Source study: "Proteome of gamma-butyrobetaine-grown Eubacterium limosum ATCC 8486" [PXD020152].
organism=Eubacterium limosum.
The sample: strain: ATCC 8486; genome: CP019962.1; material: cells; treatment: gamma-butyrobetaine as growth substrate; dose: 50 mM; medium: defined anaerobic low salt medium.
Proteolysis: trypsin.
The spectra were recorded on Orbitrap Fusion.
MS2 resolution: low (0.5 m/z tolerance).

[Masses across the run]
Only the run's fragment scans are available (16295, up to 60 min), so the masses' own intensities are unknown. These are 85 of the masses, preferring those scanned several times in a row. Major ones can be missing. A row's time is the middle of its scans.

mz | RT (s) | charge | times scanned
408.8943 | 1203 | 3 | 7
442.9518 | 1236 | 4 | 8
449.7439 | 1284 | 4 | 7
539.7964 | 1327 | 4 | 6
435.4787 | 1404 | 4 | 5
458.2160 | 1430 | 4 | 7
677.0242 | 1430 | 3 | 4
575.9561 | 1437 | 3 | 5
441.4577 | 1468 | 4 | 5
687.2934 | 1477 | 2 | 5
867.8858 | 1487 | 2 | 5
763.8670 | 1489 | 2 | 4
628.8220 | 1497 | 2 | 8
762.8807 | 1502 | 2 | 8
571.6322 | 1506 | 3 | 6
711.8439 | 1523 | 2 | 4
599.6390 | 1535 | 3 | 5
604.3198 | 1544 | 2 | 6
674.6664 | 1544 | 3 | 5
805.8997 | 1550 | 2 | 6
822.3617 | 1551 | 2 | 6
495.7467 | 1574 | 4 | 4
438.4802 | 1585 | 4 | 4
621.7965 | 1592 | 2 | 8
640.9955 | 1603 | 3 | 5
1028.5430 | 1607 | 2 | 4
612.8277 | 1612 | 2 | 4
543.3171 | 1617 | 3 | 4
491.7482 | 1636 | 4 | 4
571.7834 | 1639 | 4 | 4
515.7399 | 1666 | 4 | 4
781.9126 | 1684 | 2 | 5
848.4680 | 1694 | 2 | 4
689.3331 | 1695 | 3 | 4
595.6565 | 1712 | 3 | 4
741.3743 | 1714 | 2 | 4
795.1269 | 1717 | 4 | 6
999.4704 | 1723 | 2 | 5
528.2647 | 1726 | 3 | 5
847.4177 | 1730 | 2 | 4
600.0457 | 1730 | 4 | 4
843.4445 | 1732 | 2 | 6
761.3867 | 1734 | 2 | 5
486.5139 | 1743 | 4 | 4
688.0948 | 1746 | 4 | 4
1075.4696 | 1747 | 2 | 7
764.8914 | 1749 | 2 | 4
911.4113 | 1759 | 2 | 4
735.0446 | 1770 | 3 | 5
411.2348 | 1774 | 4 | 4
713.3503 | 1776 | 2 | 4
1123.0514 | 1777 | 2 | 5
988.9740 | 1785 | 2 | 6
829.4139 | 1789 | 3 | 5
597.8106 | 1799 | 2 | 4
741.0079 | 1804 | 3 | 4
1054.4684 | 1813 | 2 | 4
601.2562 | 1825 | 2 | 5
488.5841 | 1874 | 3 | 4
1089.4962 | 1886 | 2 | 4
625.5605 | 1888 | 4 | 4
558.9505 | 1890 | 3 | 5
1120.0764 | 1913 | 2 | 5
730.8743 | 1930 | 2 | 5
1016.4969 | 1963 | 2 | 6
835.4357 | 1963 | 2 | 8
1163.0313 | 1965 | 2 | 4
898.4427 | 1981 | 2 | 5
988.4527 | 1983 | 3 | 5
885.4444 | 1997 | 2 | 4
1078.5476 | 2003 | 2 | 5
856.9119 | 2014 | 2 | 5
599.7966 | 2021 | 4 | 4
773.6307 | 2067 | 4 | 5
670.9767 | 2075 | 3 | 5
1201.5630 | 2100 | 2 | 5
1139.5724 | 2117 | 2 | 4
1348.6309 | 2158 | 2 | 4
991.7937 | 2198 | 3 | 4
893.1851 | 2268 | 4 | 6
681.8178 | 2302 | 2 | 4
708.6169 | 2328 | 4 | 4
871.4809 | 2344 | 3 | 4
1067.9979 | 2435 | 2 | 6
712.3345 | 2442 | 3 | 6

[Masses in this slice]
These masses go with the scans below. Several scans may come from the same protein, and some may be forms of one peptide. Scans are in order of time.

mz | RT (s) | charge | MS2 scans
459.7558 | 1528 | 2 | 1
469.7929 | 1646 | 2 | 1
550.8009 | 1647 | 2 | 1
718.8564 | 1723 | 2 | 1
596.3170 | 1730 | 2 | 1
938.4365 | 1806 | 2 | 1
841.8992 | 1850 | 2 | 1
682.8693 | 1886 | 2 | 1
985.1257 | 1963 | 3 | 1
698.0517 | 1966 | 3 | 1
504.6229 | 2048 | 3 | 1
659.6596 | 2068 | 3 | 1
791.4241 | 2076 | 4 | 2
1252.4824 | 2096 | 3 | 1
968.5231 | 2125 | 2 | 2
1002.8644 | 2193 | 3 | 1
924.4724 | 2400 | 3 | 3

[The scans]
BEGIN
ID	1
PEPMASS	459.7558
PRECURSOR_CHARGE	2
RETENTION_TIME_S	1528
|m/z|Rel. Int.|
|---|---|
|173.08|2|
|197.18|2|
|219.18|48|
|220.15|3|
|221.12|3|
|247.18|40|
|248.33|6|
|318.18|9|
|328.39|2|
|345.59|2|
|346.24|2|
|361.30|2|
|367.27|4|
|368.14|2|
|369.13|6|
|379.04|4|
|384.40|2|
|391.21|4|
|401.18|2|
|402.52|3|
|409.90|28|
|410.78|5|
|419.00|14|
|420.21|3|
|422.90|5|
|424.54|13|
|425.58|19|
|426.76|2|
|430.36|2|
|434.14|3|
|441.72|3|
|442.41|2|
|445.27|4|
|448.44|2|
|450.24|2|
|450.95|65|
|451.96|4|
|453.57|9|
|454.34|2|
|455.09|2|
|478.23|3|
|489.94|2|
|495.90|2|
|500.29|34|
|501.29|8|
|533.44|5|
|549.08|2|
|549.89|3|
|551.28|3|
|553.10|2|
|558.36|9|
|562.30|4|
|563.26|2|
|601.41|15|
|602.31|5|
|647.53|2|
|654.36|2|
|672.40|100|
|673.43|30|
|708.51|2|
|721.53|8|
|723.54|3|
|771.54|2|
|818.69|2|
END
First choice: FVATPLDR
Confidence in the match: 98%
Peak labels: 500.29 y4; 601.41 y5 +T; 672.40 y6 +A; 247.18 b2 +FV; 318.18 b3 +A; 401.18 b4-H2O; 219.18 a2; 391.21 a4; 450.95 parent-H2O++; 501.29 y4 isotope; 602.31 y5 isotope; 673.43 y6 isotope

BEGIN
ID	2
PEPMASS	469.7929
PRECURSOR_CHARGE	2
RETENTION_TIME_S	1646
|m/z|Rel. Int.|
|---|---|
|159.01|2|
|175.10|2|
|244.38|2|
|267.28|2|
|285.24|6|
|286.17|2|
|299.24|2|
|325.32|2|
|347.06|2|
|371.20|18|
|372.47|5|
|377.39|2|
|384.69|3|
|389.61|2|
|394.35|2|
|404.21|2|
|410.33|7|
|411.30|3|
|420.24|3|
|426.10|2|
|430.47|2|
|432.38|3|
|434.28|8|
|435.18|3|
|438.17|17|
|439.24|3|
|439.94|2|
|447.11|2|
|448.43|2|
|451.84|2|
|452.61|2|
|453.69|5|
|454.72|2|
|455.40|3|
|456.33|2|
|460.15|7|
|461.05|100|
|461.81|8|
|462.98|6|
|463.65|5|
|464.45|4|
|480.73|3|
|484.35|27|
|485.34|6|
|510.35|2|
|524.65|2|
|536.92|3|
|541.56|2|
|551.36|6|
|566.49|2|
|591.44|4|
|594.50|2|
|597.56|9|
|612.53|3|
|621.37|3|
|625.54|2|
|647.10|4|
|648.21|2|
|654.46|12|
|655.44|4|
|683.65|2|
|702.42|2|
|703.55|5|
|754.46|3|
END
First choice: QGVGILPVR
Confidence in the match: 99%
Peak labels: 371.20 y3 +PVR; 484.35 y4 +L; 597.56 y5 +I; 654.46 y6 +G; 285.24 b3 +QGV; 455.40 b5 +GI; 267.28 b3-H2O; 438.17 b5-NH3; 551.36 b6-NH3; 461.05 parent-H2O++; 439.24 b5-NH3 isotope; 485.34 y4 isotope; 655.44 y6 isotope

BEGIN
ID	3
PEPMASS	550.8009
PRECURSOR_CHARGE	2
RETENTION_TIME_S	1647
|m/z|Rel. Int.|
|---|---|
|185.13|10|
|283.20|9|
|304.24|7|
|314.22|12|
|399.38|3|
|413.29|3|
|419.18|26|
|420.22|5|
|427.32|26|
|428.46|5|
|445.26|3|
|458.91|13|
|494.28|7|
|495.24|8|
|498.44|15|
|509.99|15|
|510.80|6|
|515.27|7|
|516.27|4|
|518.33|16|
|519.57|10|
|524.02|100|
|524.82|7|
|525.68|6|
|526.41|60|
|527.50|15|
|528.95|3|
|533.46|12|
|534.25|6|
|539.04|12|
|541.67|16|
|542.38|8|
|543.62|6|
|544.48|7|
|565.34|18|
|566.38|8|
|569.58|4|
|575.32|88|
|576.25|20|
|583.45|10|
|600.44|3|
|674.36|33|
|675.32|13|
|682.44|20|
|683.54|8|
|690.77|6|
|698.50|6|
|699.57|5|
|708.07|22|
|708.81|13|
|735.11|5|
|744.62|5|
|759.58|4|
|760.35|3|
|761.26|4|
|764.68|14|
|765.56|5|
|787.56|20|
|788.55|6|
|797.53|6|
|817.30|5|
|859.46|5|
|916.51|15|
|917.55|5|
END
First choice: ALEIVGVDER
Confidence in the match: 99%
Peak labels: 304.24 y2 +ER; 419.18 y3 +D; 518.33 y4 +V; 575.32 y5 +G; 674.36 y6 +V; 787.56 y7 +I; 916.51 y8 +E; 458.91 y8++; 515.27 y9++ +L; 185.13 b2 +AL; 314.22 b3 +E; 427.32 b4 +I; 526.41 b5 +V; 583.45 b6 +G; 682.44 b7 +V; 797.53 b8 +D; 565.34 b6-H2O; 399.38 a4; 541.67 parent-H2O++; 420.22 y3 isotope; 428.46 b4 isotope; 527.50 b5 isotope; 566.38 b6-H2O isotope; 576.25 y5 isotope; 675.32 y6 isotope; 683.54 b7 isotope; 788.55 y7 isotope; 917.55 y8 isotope

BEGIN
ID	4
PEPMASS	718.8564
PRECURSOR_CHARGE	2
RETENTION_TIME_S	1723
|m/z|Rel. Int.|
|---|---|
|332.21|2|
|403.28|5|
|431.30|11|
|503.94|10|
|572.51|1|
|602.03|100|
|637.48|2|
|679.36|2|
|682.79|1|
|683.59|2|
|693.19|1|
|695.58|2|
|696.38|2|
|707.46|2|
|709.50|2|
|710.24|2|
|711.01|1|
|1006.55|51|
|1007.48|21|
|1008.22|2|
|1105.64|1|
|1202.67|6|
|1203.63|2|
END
First choice: YAPVPDDYEVIR
Confidence in the match: 90%
Peak labels: 679.36 y5; 1006.55 y8 +PDD; 503.94 y8++; 1105.64 y9 +V; 1202.67 y10 +P; 602.03 y10++; 332.21 b3 +YAP; 431.30 b4 +V; 403.28 a4; 1007.48 y8 isotope; 1203.63 y10 isotope

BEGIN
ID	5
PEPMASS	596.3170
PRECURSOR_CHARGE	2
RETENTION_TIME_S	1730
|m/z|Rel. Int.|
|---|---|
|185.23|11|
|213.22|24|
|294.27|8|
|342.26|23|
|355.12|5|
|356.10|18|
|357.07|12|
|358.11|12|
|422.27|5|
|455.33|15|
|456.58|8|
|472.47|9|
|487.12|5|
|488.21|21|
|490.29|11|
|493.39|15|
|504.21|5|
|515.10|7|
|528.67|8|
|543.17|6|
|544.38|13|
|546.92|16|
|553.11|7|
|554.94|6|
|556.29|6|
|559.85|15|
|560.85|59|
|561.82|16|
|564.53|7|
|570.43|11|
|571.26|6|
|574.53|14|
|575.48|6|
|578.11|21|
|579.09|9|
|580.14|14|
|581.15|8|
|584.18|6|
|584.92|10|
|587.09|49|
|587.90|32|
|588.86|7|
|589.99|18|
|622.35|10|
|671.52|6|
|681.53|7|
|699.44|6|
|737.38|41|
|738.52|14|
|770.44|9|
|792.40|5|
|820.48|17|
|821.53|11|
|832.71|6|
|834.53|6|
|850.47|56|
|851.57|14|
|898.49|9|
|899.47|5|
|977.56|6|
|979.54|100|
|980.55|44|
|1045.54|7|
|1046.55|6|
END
First choice: VLELDEAQFK
Confidence in the match: 99%
Peak labels: 294.27 y2 +FK; 422.27 y3 +Q; 493.39 y4 +A; 622.35 y5 +E; 737.38 y6 +D; 850.47 y7 +L; 979.54 y8 +E; 490.29 y8++; 546.92 y9++ +L; 213.22 b2 +VL; 342.26 b3 +E; 455.33 b4 +L; 570.43 b5 +D; 699.44 b6 +E; 770.44 b7 +A; 898.49 b8 +Q; 1045.54 b9 +F; 681.53 b6-H2O; 185.23 a2; 587.09 parent-H2O++; 571.26 b5 isotope; 738.52 y6 isotope; 851.57 y7 isotope; 899.47 b8 isotope; 980.55 y8 isotope

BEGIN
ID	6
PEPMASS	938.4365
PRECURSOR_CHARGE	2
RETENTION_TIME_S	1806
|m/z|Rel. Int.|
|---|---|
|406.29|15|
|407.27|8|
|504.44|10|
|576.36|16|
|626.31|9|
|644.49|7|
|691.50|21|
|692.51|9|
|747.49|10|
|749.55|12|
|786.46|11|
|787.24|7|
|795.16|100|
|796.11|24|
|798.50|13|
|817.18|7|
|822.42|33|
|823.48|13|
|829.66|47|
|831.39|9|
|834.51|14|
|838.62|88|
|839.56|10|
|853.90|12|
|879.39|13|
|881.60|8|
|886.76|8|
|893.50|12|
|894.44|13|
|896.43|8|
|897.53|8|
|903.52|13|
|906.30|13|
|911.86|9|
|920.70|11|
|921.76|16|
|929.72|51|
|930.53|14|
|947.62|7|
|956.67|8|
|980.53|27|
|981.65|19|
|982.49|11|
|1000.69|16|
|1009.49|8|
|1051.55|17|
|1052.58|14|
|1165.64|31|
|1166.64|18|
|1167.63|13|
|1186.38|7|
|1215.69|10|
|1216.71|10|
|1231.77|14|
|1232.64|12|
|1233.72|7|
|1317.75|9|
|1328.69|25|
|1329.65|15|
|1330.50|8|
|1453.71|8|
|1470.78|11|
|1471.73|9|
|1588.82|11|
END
First choice: ISSPYYNASAMDGIC[+57.0215]VK
Confidence in the match: 99%
Peak labels: 406.29 y3 +C[+57.0215]VK; 576.36 y5 +GI; 691.50 y6 +D; 822.42 y7 +M; 893.50 y8 +A; 980.53 y9 +S; 1051.55 y10 +A; 1165.64 y11 +N; 1328.69 y12 +Y; 1588.82 y14 +PY; 795.16 y14++; 838.62 y15++ +S; 896.43 b8; 1470.78 b14; 829.66 y15-H2O++; 879.39 b8-NH3; 1453.71 b14-NH3; 929.72 parent-H2O++; 692.51 y6 isotope; 823.48 y7 isotope; 981.65 y9 isotope; 1052.58 y10 isotope; 1166.64 y11 isotope; 1329.65 y12 isotope; 1471.73 b14 isotope

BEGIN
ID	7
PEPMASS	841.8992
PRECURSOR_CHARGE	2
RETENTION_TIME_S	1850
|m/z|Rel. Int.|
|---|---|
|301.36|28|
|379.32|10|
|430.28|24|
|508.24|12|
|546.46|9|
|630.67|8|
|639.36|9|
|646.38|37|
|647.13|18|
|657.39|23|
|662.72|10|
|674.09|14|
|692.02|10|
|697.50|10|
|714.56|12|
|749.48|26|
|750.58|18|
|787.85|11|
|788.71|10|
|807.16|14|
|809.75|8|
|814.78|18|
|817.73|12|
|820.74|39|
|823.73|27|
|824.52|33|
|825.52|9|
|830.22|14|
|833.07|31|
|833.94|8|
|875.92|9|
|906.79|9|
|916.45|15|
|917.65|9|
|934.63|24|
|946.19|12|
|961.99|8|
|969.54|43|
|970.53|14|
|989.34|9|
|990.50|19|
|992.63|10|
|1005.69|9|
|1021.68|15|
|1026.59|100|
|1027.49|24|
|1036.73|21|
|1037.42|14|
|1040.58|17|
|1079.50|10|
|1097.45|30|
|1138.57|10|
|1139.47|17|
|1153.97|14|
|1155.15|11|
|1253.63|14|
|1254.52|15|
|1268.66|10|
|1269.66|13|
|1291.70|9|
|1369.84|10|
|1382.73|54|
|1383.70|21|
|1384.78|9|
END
First choice: EALTELGGYGFDEPGK
Confidence in the match: 99%
Peak labels: 301.36 y3 +PGK; 430.28 y4 +E; 749.48 y7 +GFD; 969.54 y9 +GY; 1026.59 y10 +G; 1139.47 y11 +L; 1268.66 y12 +E; 1369.84 y13 +T; 657.39 b6; 714.56 b7 +G; 934.63 b9 +GY; 1138.57 b11 +GF; 1253.63 b12 +D; 1382.73 b13 +E; 639.36 b6-H2O; 916.45 b9-H2O; 833.07 parent-H2O++; 917.65 b9-H2O isotope; 970.53 y9 isotope; 1027.49 y10 isotope; 1383.70 b13 isotope

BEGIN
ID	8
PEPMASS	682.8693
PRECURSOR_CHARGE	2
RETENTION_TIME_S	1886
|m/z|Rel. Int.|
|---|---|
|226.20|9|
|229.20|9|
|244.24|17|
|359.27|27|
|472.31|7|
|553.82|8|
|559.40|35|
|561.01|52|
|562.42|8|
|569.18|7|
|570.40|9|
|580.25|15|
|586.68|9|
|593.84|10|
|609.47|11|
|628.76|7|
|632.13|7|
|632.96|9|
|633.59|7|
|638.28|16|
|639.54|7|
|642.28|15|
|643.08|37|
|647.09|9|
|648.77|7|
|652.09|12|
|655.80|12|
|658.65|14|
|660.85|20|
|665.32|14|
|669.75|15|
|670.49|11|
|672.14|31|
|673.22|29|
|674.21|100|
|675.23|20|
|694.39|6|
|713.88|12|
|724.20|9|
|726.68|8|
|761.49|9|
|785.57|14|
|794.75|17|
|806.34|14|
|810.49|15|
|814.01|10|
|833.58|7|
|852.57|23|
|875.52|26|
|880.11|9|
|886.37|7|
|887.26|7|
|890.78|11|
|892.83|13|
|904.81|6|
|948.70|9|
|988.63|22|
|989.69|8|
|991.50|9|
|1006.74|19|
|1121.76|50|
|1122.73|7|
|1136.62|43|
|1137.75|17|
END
First choice: VETSYLLSLDPK
Confidence in the match: 99%
Peak labels: 244.24 y2 +PK; 359.27 y3 +D; 472.31 y4 +L; 559.40 y5 +S; 672.14 y6 +L; 785.57 y7 +L; 948.70 y8 +Y; 1136.62 y10 +TS; 569.18 y10++; 633.59 y11++ +E; 229.20 b2 +VE; 580.25 b5 +TSY; 806.34 b7 +LL; 1006.74 b9 +SL; 1121.76 b10 +D; 226.20 y2-H2O; 562.42 b5-H2O; 875.52 b8-H2O; 988.63 b9-H2O; 674.21 parent-H2O++; 989.69 b9-H2O isotope; 1122.73 b10 isotope; 1137.75 y10 isotope

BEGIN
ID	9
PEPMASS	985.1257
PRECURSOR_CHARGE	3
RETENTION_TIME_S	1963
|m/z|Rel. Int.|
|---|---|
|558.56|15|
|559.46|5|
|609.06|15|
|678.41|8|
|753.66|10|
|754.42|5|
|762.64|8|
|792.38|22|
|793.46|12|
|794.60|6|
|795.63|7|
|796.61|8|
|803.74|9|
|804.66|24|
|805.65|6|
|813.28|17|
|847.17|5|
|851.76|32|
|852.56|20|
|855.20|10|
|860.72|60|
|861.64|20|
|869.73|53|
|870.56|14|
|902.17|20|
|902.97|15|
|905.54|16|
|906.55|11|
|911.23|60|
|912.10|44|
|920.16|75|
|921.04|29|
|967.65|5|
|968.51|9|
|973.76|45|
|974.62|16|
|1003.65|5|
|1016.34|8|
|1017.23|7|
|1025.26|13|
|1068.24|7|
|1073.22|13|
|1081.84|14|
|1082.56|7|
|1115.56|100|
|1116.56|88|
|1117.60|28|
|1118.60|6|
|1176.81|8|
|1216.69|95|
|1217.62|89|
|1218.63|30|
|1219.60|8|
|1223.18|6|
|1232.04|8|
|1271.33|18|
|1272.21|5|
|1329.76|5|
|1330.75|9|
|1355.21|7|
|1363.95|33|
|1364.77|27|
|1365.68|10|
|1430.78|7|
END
First choice: QVSVSTSMEKDESDTITPILNWDDDK
Confidence in the match: 90%
Peak labels: 678.41 y5; 792.38 y6 +N; 905.54 y7 +L; 1115.56 y9 +PI; 558.56 y9++; 1216.69 y10 +T; 609.06 y10++; 1329.76 y11 +I; 1430.78 y12 +T; 1176.81 y20++; 1363.95 y24++; 762.64 b14++; 813.28 b15++ +T; 869.73 b16++ +I; 920.16 b17++ +T; 968.51 b18++ +P; 1025.26 b19++ +I; 1081.84 b20++ +L; 1232.04 b22++ +NW; 860.72 b16-H2O++; 911.23 b17-H2O++; 793.46 y6 isotope; 906.55 y7 isotope; 1116.56 y9 isotope; 1217.62 y10 isotope

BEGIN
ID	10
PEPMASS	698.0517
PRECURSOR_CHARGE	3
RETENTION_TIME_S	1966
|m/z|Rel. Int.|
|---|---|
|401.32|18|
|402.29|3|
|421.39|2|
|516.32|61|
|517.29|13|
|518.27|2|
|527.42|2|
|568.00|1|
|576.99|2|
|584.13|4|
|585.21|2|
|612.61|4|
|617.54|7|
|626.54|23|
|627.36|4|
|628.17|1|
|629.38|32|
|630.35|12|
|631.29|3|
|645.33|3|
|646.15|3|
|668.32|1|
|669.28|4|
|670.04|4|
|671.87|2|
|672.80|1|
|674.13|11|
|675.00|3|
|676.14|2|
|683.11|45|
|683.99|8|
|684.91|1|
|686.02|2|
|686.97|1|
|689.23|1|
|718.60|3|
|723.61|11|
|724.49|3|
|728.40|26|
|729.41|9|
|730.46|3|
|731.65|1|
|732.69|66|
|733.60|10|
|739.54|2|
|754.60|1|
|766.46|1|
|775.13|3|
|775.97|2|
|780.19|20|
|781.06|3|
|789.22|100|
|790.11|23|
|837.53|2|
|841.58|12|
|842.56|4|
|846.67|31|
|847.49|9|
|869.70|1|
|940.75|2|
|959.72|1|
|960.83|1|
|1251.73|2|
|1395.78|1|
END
First choice: RTGLVGIGDGPEVLVLDPER
Confidence in the match: 99%
Peak labels: 401.32 y3 +PER; 516.32 y4 +D; 629.38 y5 +L; 728.40 y6 +V; 841.58 y7 +L; 940.75 y8 +V; 584.13 y10++ +PE; 612.61 y11++ +G; 1395.78 y13 +GD; 527.42 b5; 576.99 b12++; 1251.73 b13 +V; 626.54 b13++; 683.11 b14++ +L; 732.69 b15++ +V; 789.22 b16++ +L; 846.67 b17++ +D; 617.54 b13-H2O++; 674.13 b14-H2O++; 723.61 b15-H2O++; 780.19 b16-H2O++; 402.29 y3 isotope; 517.29 y4 isotope; 630.35 y5 isotope; 729.41 y6 isotope; 842.56 y7 isotope

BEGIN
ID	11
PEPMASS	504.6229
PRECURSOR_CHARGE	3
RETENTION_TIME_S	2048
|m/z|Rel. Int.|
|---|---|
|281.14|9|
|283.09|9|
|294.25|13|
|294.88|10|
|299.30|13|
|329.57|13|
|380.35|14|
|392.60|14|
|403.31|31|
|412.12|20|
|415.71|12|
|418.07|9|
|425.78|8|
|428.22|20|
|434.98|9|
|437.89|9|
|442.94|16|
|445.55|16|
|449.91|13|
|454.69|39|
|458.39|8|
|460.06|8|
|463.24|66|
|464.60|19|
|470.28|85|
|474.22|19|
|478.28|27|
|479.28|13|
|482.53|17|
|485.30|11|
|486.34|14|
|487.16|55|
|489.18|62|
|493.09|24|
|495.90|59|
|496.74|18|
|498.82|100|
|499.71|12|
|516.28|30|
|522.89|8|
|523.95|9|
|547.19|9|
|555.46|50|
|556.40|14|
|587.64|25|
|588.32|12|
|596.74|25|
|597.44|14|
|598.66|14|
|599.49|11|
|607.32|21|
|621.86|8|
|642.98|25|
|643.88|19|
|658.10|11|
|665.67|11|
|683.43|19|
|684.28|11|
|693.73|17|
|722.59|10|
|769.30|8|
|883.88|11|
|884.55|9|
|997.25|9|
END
First choice: NLAVIIETAAINNR
Confidence in the match: 99%
Peak labels: 403.31 y3 +NNR; 516.28 y4 +I; 642.98 y12++; 299.30 b3 +NLA; 463.24 b9++; 555.46 b11++ +AI; 281.14 b3-H2O; 454.69 b9-H2O++; 380.35 y7++ or b4-H2O

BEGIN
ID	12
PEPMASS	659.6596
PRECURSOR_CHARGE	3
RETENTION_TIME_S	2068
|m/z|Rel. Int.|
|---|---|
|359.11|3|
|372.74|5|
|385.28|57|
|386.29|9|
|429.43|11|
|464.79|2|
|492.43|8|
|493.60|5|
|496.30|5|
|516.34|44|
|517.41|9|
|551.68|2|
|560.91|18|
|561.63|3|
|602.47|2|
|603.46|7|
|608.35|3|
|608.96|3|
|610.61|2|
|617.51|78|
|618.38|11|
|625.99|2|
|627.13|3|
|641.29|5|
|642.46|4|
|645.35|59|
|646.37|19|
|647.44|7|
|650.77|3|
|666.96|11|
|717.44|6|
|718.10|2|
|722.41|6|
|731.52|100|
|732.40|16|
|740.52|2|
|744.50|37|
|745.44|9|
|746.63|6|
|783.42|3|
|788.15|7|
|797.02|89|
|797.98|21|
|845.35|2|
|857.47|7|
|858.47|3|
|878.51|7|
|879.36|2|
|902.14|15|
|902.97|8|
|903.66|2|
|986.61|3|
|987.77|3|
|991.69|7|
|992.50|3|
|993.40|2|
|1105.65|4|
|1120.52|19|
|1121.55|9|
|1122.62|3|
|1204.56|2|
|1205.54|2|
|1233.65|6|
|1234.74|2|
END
First choice: KQDDDEFIEIVEMPIR
Confidence in the match: 99%
Peak labels: 385.28 y3 +PIR; 516.34 y4 +M; 645.35 y5 +E; 744.50 y6 +V; 372.74 y6++; 857.47 y7 +I; 429.43 y7++; 986.61 y8 +E; 878.51 b7; 496.30 b8++ +I; 1120.52 b9 +E; 560.91 b9++; 1233.65 b10 +I; 617.51 b10++; 666.96 b11++ +V; 731.52 b12++ +E; 797.02 b13++ +M; 902.14 b15++ +PI; 608.35 b10-H2O++; 722.41 b12-H2O++; 386.29 y3 isotope; 517.41 y4 isotope; 646.37 y5 isotope; 745.44 y6 isotope; 858.47 y7 isotope; 879.36 b7 isotope; 1121.55 b9 isotope; 1234.74 b10 isotope

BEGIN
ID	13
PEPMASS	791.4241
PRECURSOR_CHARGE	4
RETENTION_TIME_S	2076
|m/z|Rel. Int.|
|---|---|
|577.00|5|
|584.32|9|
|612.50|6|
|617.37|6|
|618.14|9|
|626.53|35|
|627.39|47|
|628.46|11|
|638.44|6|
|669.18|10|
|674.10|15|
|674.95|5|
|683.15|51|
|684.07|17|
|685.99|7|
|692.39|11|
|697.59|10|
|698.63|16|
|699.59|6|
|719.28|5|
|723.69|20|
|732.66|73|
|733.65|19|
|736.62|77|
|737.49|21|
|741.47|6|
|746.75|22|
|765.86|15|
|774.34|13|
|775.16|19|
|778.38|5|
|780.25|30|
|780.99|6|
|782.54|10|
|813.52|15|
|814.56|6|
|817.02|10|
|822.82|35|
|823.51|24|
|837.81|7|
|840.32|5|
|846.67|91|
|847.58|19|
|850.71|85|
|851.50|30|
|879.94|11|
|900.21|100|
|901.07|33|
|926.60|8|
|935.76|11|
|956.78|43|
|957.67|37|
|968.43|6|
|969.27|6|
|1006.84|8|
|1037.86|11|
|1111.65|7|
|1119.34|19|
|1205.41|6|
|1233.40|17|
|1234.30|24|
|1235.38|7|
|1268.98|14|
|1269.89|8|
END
Relative to scan 10, the neutral mass is about 1070.53 Da heavier. Recurring here: scan 10's b12++, b13++, b14++, b15++ and b17++. Shifted by that mass, divided by the ion's charge: that scan's y10++ to 1119.34 (y20++ here).
First choice: RTGLVGIGDGPEVLVLDPERFEDAPGIVNK
Confidence in the match: 99%
Peak labels: 627.39 y6; 698.63 y7 +A; 813.52 y8 +D; 850.71 y15++; 900.21 y16++ +V; 956.78 y17++ +L; 1119.34 y20++ +PEV; 746.75 y20+++; 1205.41 y22++ +DG; 584.32 b6; 697.59 b7 +I; 926.60 b10 +GDG; 577.00 b12++ +PE; 626.53 b13++ +V; 683.15 b14++ +L; 732.66 b15++ +V; 846.67 b17++ +LD; 1037.86 b20++ +PER; 692.39 b20+++; 1268.98 b24++; 822.82 y23+++ or b23+++; 628.46 y6 isotope; 699.59 y7 isotope; 814.56 y8 isotope

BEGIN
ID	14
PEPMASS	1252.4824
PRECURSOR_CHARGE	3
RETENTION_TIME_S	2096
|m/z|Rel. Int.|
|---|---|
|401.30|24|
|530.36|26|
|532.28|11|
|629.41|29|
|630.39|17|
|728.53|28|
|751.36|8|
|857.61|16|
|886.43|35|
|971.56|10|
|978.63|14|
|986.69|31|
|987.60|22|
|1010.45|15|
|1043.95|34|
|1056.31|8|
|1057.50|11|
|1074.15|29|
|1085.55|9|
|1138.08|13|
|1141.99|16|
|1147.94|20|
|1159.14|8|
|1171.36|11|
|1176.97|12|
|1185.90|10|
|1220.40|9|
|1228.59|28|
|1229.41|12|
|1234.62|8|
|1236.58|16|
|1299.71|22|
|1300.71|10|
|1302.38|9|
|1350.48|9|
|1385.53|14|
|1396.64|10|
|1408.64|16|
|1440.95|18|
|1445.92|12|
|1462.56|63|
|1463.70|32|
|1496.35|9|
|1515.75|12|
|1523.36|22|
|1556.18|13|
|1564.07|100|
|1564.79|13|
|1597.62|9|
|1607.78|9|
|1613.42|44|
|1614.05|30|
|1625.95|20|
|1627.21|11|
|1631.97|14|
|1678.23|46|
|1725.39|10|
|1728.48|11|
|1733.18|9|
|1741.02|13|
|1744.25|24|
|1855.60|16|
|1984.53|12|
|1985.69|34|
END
First choice: VFGMEM[+15.9949]DDDDQ[+0.9840]YYDDEYYDDEVEEVVEEPR
Confidence in the match: 25%
Other possibilities: VFGM[+15.9949]EMDDDDQ[+0.9840]YYDDEYYDDEVEEVVEEPR - 25%; VFGM[+15.9949]EMDDDDQYYDDEYYDDEVEEVVEEPR selected as M+1 - 10%
Peak labels (best match): 401.30 y3 +EPR; 530.36 y4 +E; 629.41 y5 +V; 728.53 y6 +V; 857.61 y7 +E; 986.69 y8 +E; 1085.55 y9 +V; 1607.78 y13; 1228.59 y19++; 1350.48 y21++ +DQ[+0.9840]; 1523.36 y24++ +DDD; 1171.36 b10; 1985.69 b16; 1385.53 b22++; 1564.07 b25++ +EEV; 1613.42 b26++ +V; 1678.23 b27++ +E; 1138.08 y18-H2O++; 987.60 y8 isotope

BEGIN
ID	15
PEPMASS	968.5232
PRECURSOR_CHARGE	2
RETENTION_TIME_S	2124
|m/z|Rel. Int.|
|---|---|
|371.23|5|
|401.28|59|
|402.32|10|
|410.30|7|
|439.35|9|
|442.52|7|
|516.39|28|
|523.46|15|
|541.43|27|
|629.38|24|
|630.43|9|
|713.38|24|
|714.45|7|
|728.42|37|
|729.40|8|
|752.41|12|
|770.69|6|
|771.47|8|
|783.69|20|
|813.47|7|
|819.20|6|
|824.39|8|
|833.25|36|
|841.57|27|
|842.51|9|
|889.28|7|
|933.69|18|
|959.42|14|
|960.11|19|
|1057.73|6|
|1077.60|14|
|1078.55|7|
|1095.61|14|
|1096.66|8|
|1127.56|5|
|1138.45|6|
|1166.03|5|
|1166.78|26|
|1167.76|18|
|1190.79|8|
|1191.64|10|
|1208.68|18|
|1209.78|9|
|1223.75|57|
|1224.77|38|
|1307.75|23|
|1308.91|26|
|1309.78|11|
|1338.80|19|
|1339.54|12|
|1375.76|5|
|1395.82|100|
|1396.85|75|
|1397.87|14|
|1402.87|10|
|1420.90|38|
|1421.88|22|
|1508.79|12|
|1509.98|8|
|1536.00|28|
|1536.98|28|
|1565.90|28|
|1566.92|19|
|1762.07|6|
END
Compared with scan 10, the neutral mass is about 156.10 Da lighter. The peaks in common include that scan's y3, y4, y5, y6, y7 and y13. Shifted by that mass: that scan's b5 to 371.23 (b4 here), b13 to 1095.61 (b12 here).
First choice: TGLVGIGDGPEVLVLDPER
Confidence in the match: 99%
Peak labels: 401.28 y3 +PER; 516.39 y4 +D; 629.38 y5 +L; 728.42 y6 +V; 841.57 y7 +L; 1166.78 y10 +PEV; 1223.75 y11 +G; 1338.80 y12 +D; 1395.82 y13 +G; 1508.79 y14 +I; 1565.90 y15 +G; 783.69 y15++; 833.25 y16++ +V; 371.23 b4; 541.43 b6 +GI; 713.38 b8 +GD; 1095.61 b12; 1208.68 b13 +L; 1307.75 b14 +V; 1420.90 b15 +L; 1536.00 b16 +D; 1762.07 b18 +PE; 410.30 b5-H2O; 523.46 b6-H2O; 752.41 b9-H2O; 1077.60 b12-H2O; 1190.79 b13-H2O; 1402.87 b15-H2O; 959.42 parent-H2O++; 402.32 y3 isotope; 630.43 y5 isotope; 714.45 b8 isotope; 729.40 y6 isotope; 842.51 y7 isotope; 1078.55 b12-H2O isotope; 1096.66 b12 isotope; 1167.76 y10 isotope; 1209.78 b13 isotope; 1224.77 y11 isotope; 1396.85 y13 isotope; 1421.88 b15 isotope; 1509.98 y14 isotope; 1536.98 b16 isotope; 1566.92 y15 isotope

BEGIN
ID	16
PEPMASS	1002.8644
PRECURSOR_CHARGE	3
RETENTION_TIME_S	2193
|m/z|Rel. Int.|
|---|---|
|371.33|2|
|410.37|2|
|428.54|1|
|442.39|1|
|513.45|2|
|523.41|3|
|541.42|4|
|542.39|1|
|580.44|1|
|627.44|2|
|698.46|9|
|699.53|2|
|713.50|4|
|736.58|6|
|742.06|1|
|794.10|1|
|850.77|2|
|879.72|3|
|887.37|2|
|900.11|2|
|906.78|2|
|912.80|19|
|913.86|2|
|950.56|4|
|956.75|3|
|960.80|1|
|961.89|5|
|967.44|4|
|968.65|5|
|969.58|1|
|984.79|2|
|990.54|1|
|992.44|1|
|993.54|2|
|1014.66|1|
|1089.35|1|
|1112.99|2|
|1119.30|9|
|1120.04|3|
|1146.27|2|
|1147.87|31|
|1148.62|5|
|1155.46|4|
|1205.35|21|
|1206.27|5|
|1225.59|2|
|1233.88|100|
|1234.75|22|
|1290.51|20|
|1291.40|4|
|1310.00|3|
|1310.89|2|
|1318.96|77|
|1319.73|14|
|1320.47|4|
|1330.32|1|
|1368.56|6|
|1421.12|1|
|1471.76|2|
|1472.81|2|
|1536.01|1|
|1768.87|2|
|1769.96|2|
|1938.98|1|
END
Relative to scan 13, the neutral mass is about 156.10 Da lighter. Recurring here: that scan's y7, y17++, y20++ and y22++. Moved by the same mass: that scan's b7 to 541.42 (b6 here).
First choice: TGLVGIGDGPEVLVLDPERFEDAPGIVNK
Confidence in the match: 99%
Peak labels: 698.46 y7; 1471.76 y13; 736.58 y13++; 956.75 y17++; 1119.30 y20++ +PEV; 1147.87 y21++ +G; 1205.35 y22++ +D; 1233.88 y23++ +G; 1290.51 y24++ +I; 1318.96 y25++ +G; 879.72 y25+++; 1368.56 y26++ +V; 912.80 y26+++; 541.42 b6; 713.50 b8 +GD; 1155.46 b22++; 523.41 b6-H2O; 968.65 a11; 542.39 b6 isotope; 699.53 y7 isotope; 1472.81 y13 isotope

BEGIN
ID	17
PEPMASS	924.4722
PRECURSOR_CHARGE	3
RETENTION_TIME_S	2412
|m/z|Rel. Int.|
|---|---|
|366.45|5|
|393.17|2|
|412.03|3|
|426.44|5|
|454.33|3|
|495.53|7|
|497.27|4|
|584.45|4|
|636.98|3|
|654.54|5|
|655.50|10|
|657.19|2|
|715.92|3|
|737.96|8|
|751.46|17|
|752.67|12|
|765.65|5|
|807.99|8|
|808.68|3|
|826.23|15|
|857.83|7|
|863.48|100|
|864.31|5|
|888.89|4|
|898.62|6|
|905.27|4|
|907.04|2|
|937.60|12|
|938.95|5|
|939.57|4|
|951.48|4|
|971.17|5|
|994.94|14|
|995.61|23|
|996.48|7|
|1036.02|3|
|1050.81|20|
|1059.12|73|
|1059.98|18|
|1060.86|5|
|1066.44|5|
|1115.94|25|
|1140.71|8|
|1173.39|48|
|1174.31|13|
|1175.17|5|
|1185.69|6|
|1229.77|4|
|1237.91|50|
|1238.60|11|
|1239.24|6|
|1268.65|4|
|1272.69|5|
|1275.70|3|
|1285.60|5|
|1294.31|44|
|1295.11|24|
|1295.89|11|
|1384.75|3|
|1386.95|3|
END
First choice: VKGYVNSASGENEIISQPIMTMKFK
Confidence in the match: 50%
Peak labels: 654.54 y5; 393.17 y6++ +M; 898.62 y7 +I; 995.61 y8 +P; 905.27 y15++; 1272.69 y23++; 888.89 b17++; 937.60 b18++ +P; 1059.12 b20++ +IM; 1050.81 b20-H2O++; 996.48 y8 isotope

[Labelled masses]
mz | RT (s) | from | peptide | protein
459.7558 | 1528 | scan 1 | FVATPLDR | Molybdopterin molybdenumtransferase (A0AAC9W3F5)
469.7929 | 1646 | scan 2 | QGVGILPVR | NUDIX domain-containing protein (A0AAC9QXJ8)
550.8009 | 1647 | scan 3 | ALEIVGVDER | Molybdopterin molybdenumtransferase (A0AAC9W3F5)
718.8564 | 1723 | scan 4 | YAPVPDDYEVIR | Molybdopterin molybdenumtransferase (A0AAC9W3F5)
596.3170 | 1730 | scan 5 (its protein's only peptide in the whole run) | VLELDEAQFK | Amidohydrolase (A0AAC9QSH5) (rests on one peptide)
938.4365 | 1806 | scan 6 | ISSPYYNASAMDGIC[+57.0215]VK | Molybdopterin molybdenumtransferase (A0AAC9W3F5)
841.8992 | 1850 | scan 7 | EALTELGGYGFDEPGK | Molybdopterin molybdenumtransferase (A0AAC9W3F5)
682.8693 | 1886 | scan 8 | VETSYLLSLDPK | hprK
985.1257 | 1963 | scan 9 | QVSVSTSMEKDESDTITPILNWDDDK | sepF
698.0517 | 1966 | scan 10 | RTGLVGIGDGPEVLVLDPER | sepF
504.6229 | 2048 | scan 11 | NLAVIIETAAINNR | hprK
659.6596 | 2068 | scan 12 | KQDDDEFIEIVEMPIR | NUDIX domain-containing protein (A0AAC9QXJ8)
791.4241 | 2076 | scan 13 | RTGLVGIGDGPEVLVLDPERFEDAPGIVNK | sepF
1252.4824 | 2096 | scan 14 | VFGMEM[+15.9949]DDDDQ[+0.9840]YYDDEYYDDEVEEVVEEPR (only a guess) | sepF, if the peptide is right
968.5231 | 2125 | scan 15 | TGLVGIGDGPEVLVLDPER | sepF
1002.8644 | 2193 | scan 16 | TGLVGIGDGPEVLVLDPERFEDAPGIVNK | sepF
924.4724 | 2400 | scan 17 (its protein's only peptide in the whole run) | VKGYVNSASGENEIISQPIMTMKFK (only a guess) | BIG2 domain-containing protein (A0AAC9W1W9), if the peptide is right (rests on one peptide)

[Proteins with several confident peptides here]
- Scans 1, 3, 4, 6 and 7: 5 peptides of Molybdopterin molybdenumtransferase (B2M23_10905, A0AAC9W3F5). These scans cover residues 60-86, 226-237, 362-369 and 625-640 of its 644 residues.
- Scans 2 and 12: 2 peptides of NUDIX domain-containing protein (B2M23_19225, A0AAC9QXJ8). These scans cover residues 43-51 and 133-148 of its 175 residues.
- Scans 8 and 11: 2 peptides of HPr kinase/phosphorylase (hprK, A0ABT5UKL7). These scans cover residues 62-73 and 274-287 of its 331 residues.
- Scans 9, 10, 13, 15 and 16: 5 peptides of Cell division protein SepF (sepF, A0AAC9QUH1). These scans cover residues 58-87 and 138-163 of its 163 residues. Scan 14 may belong here too.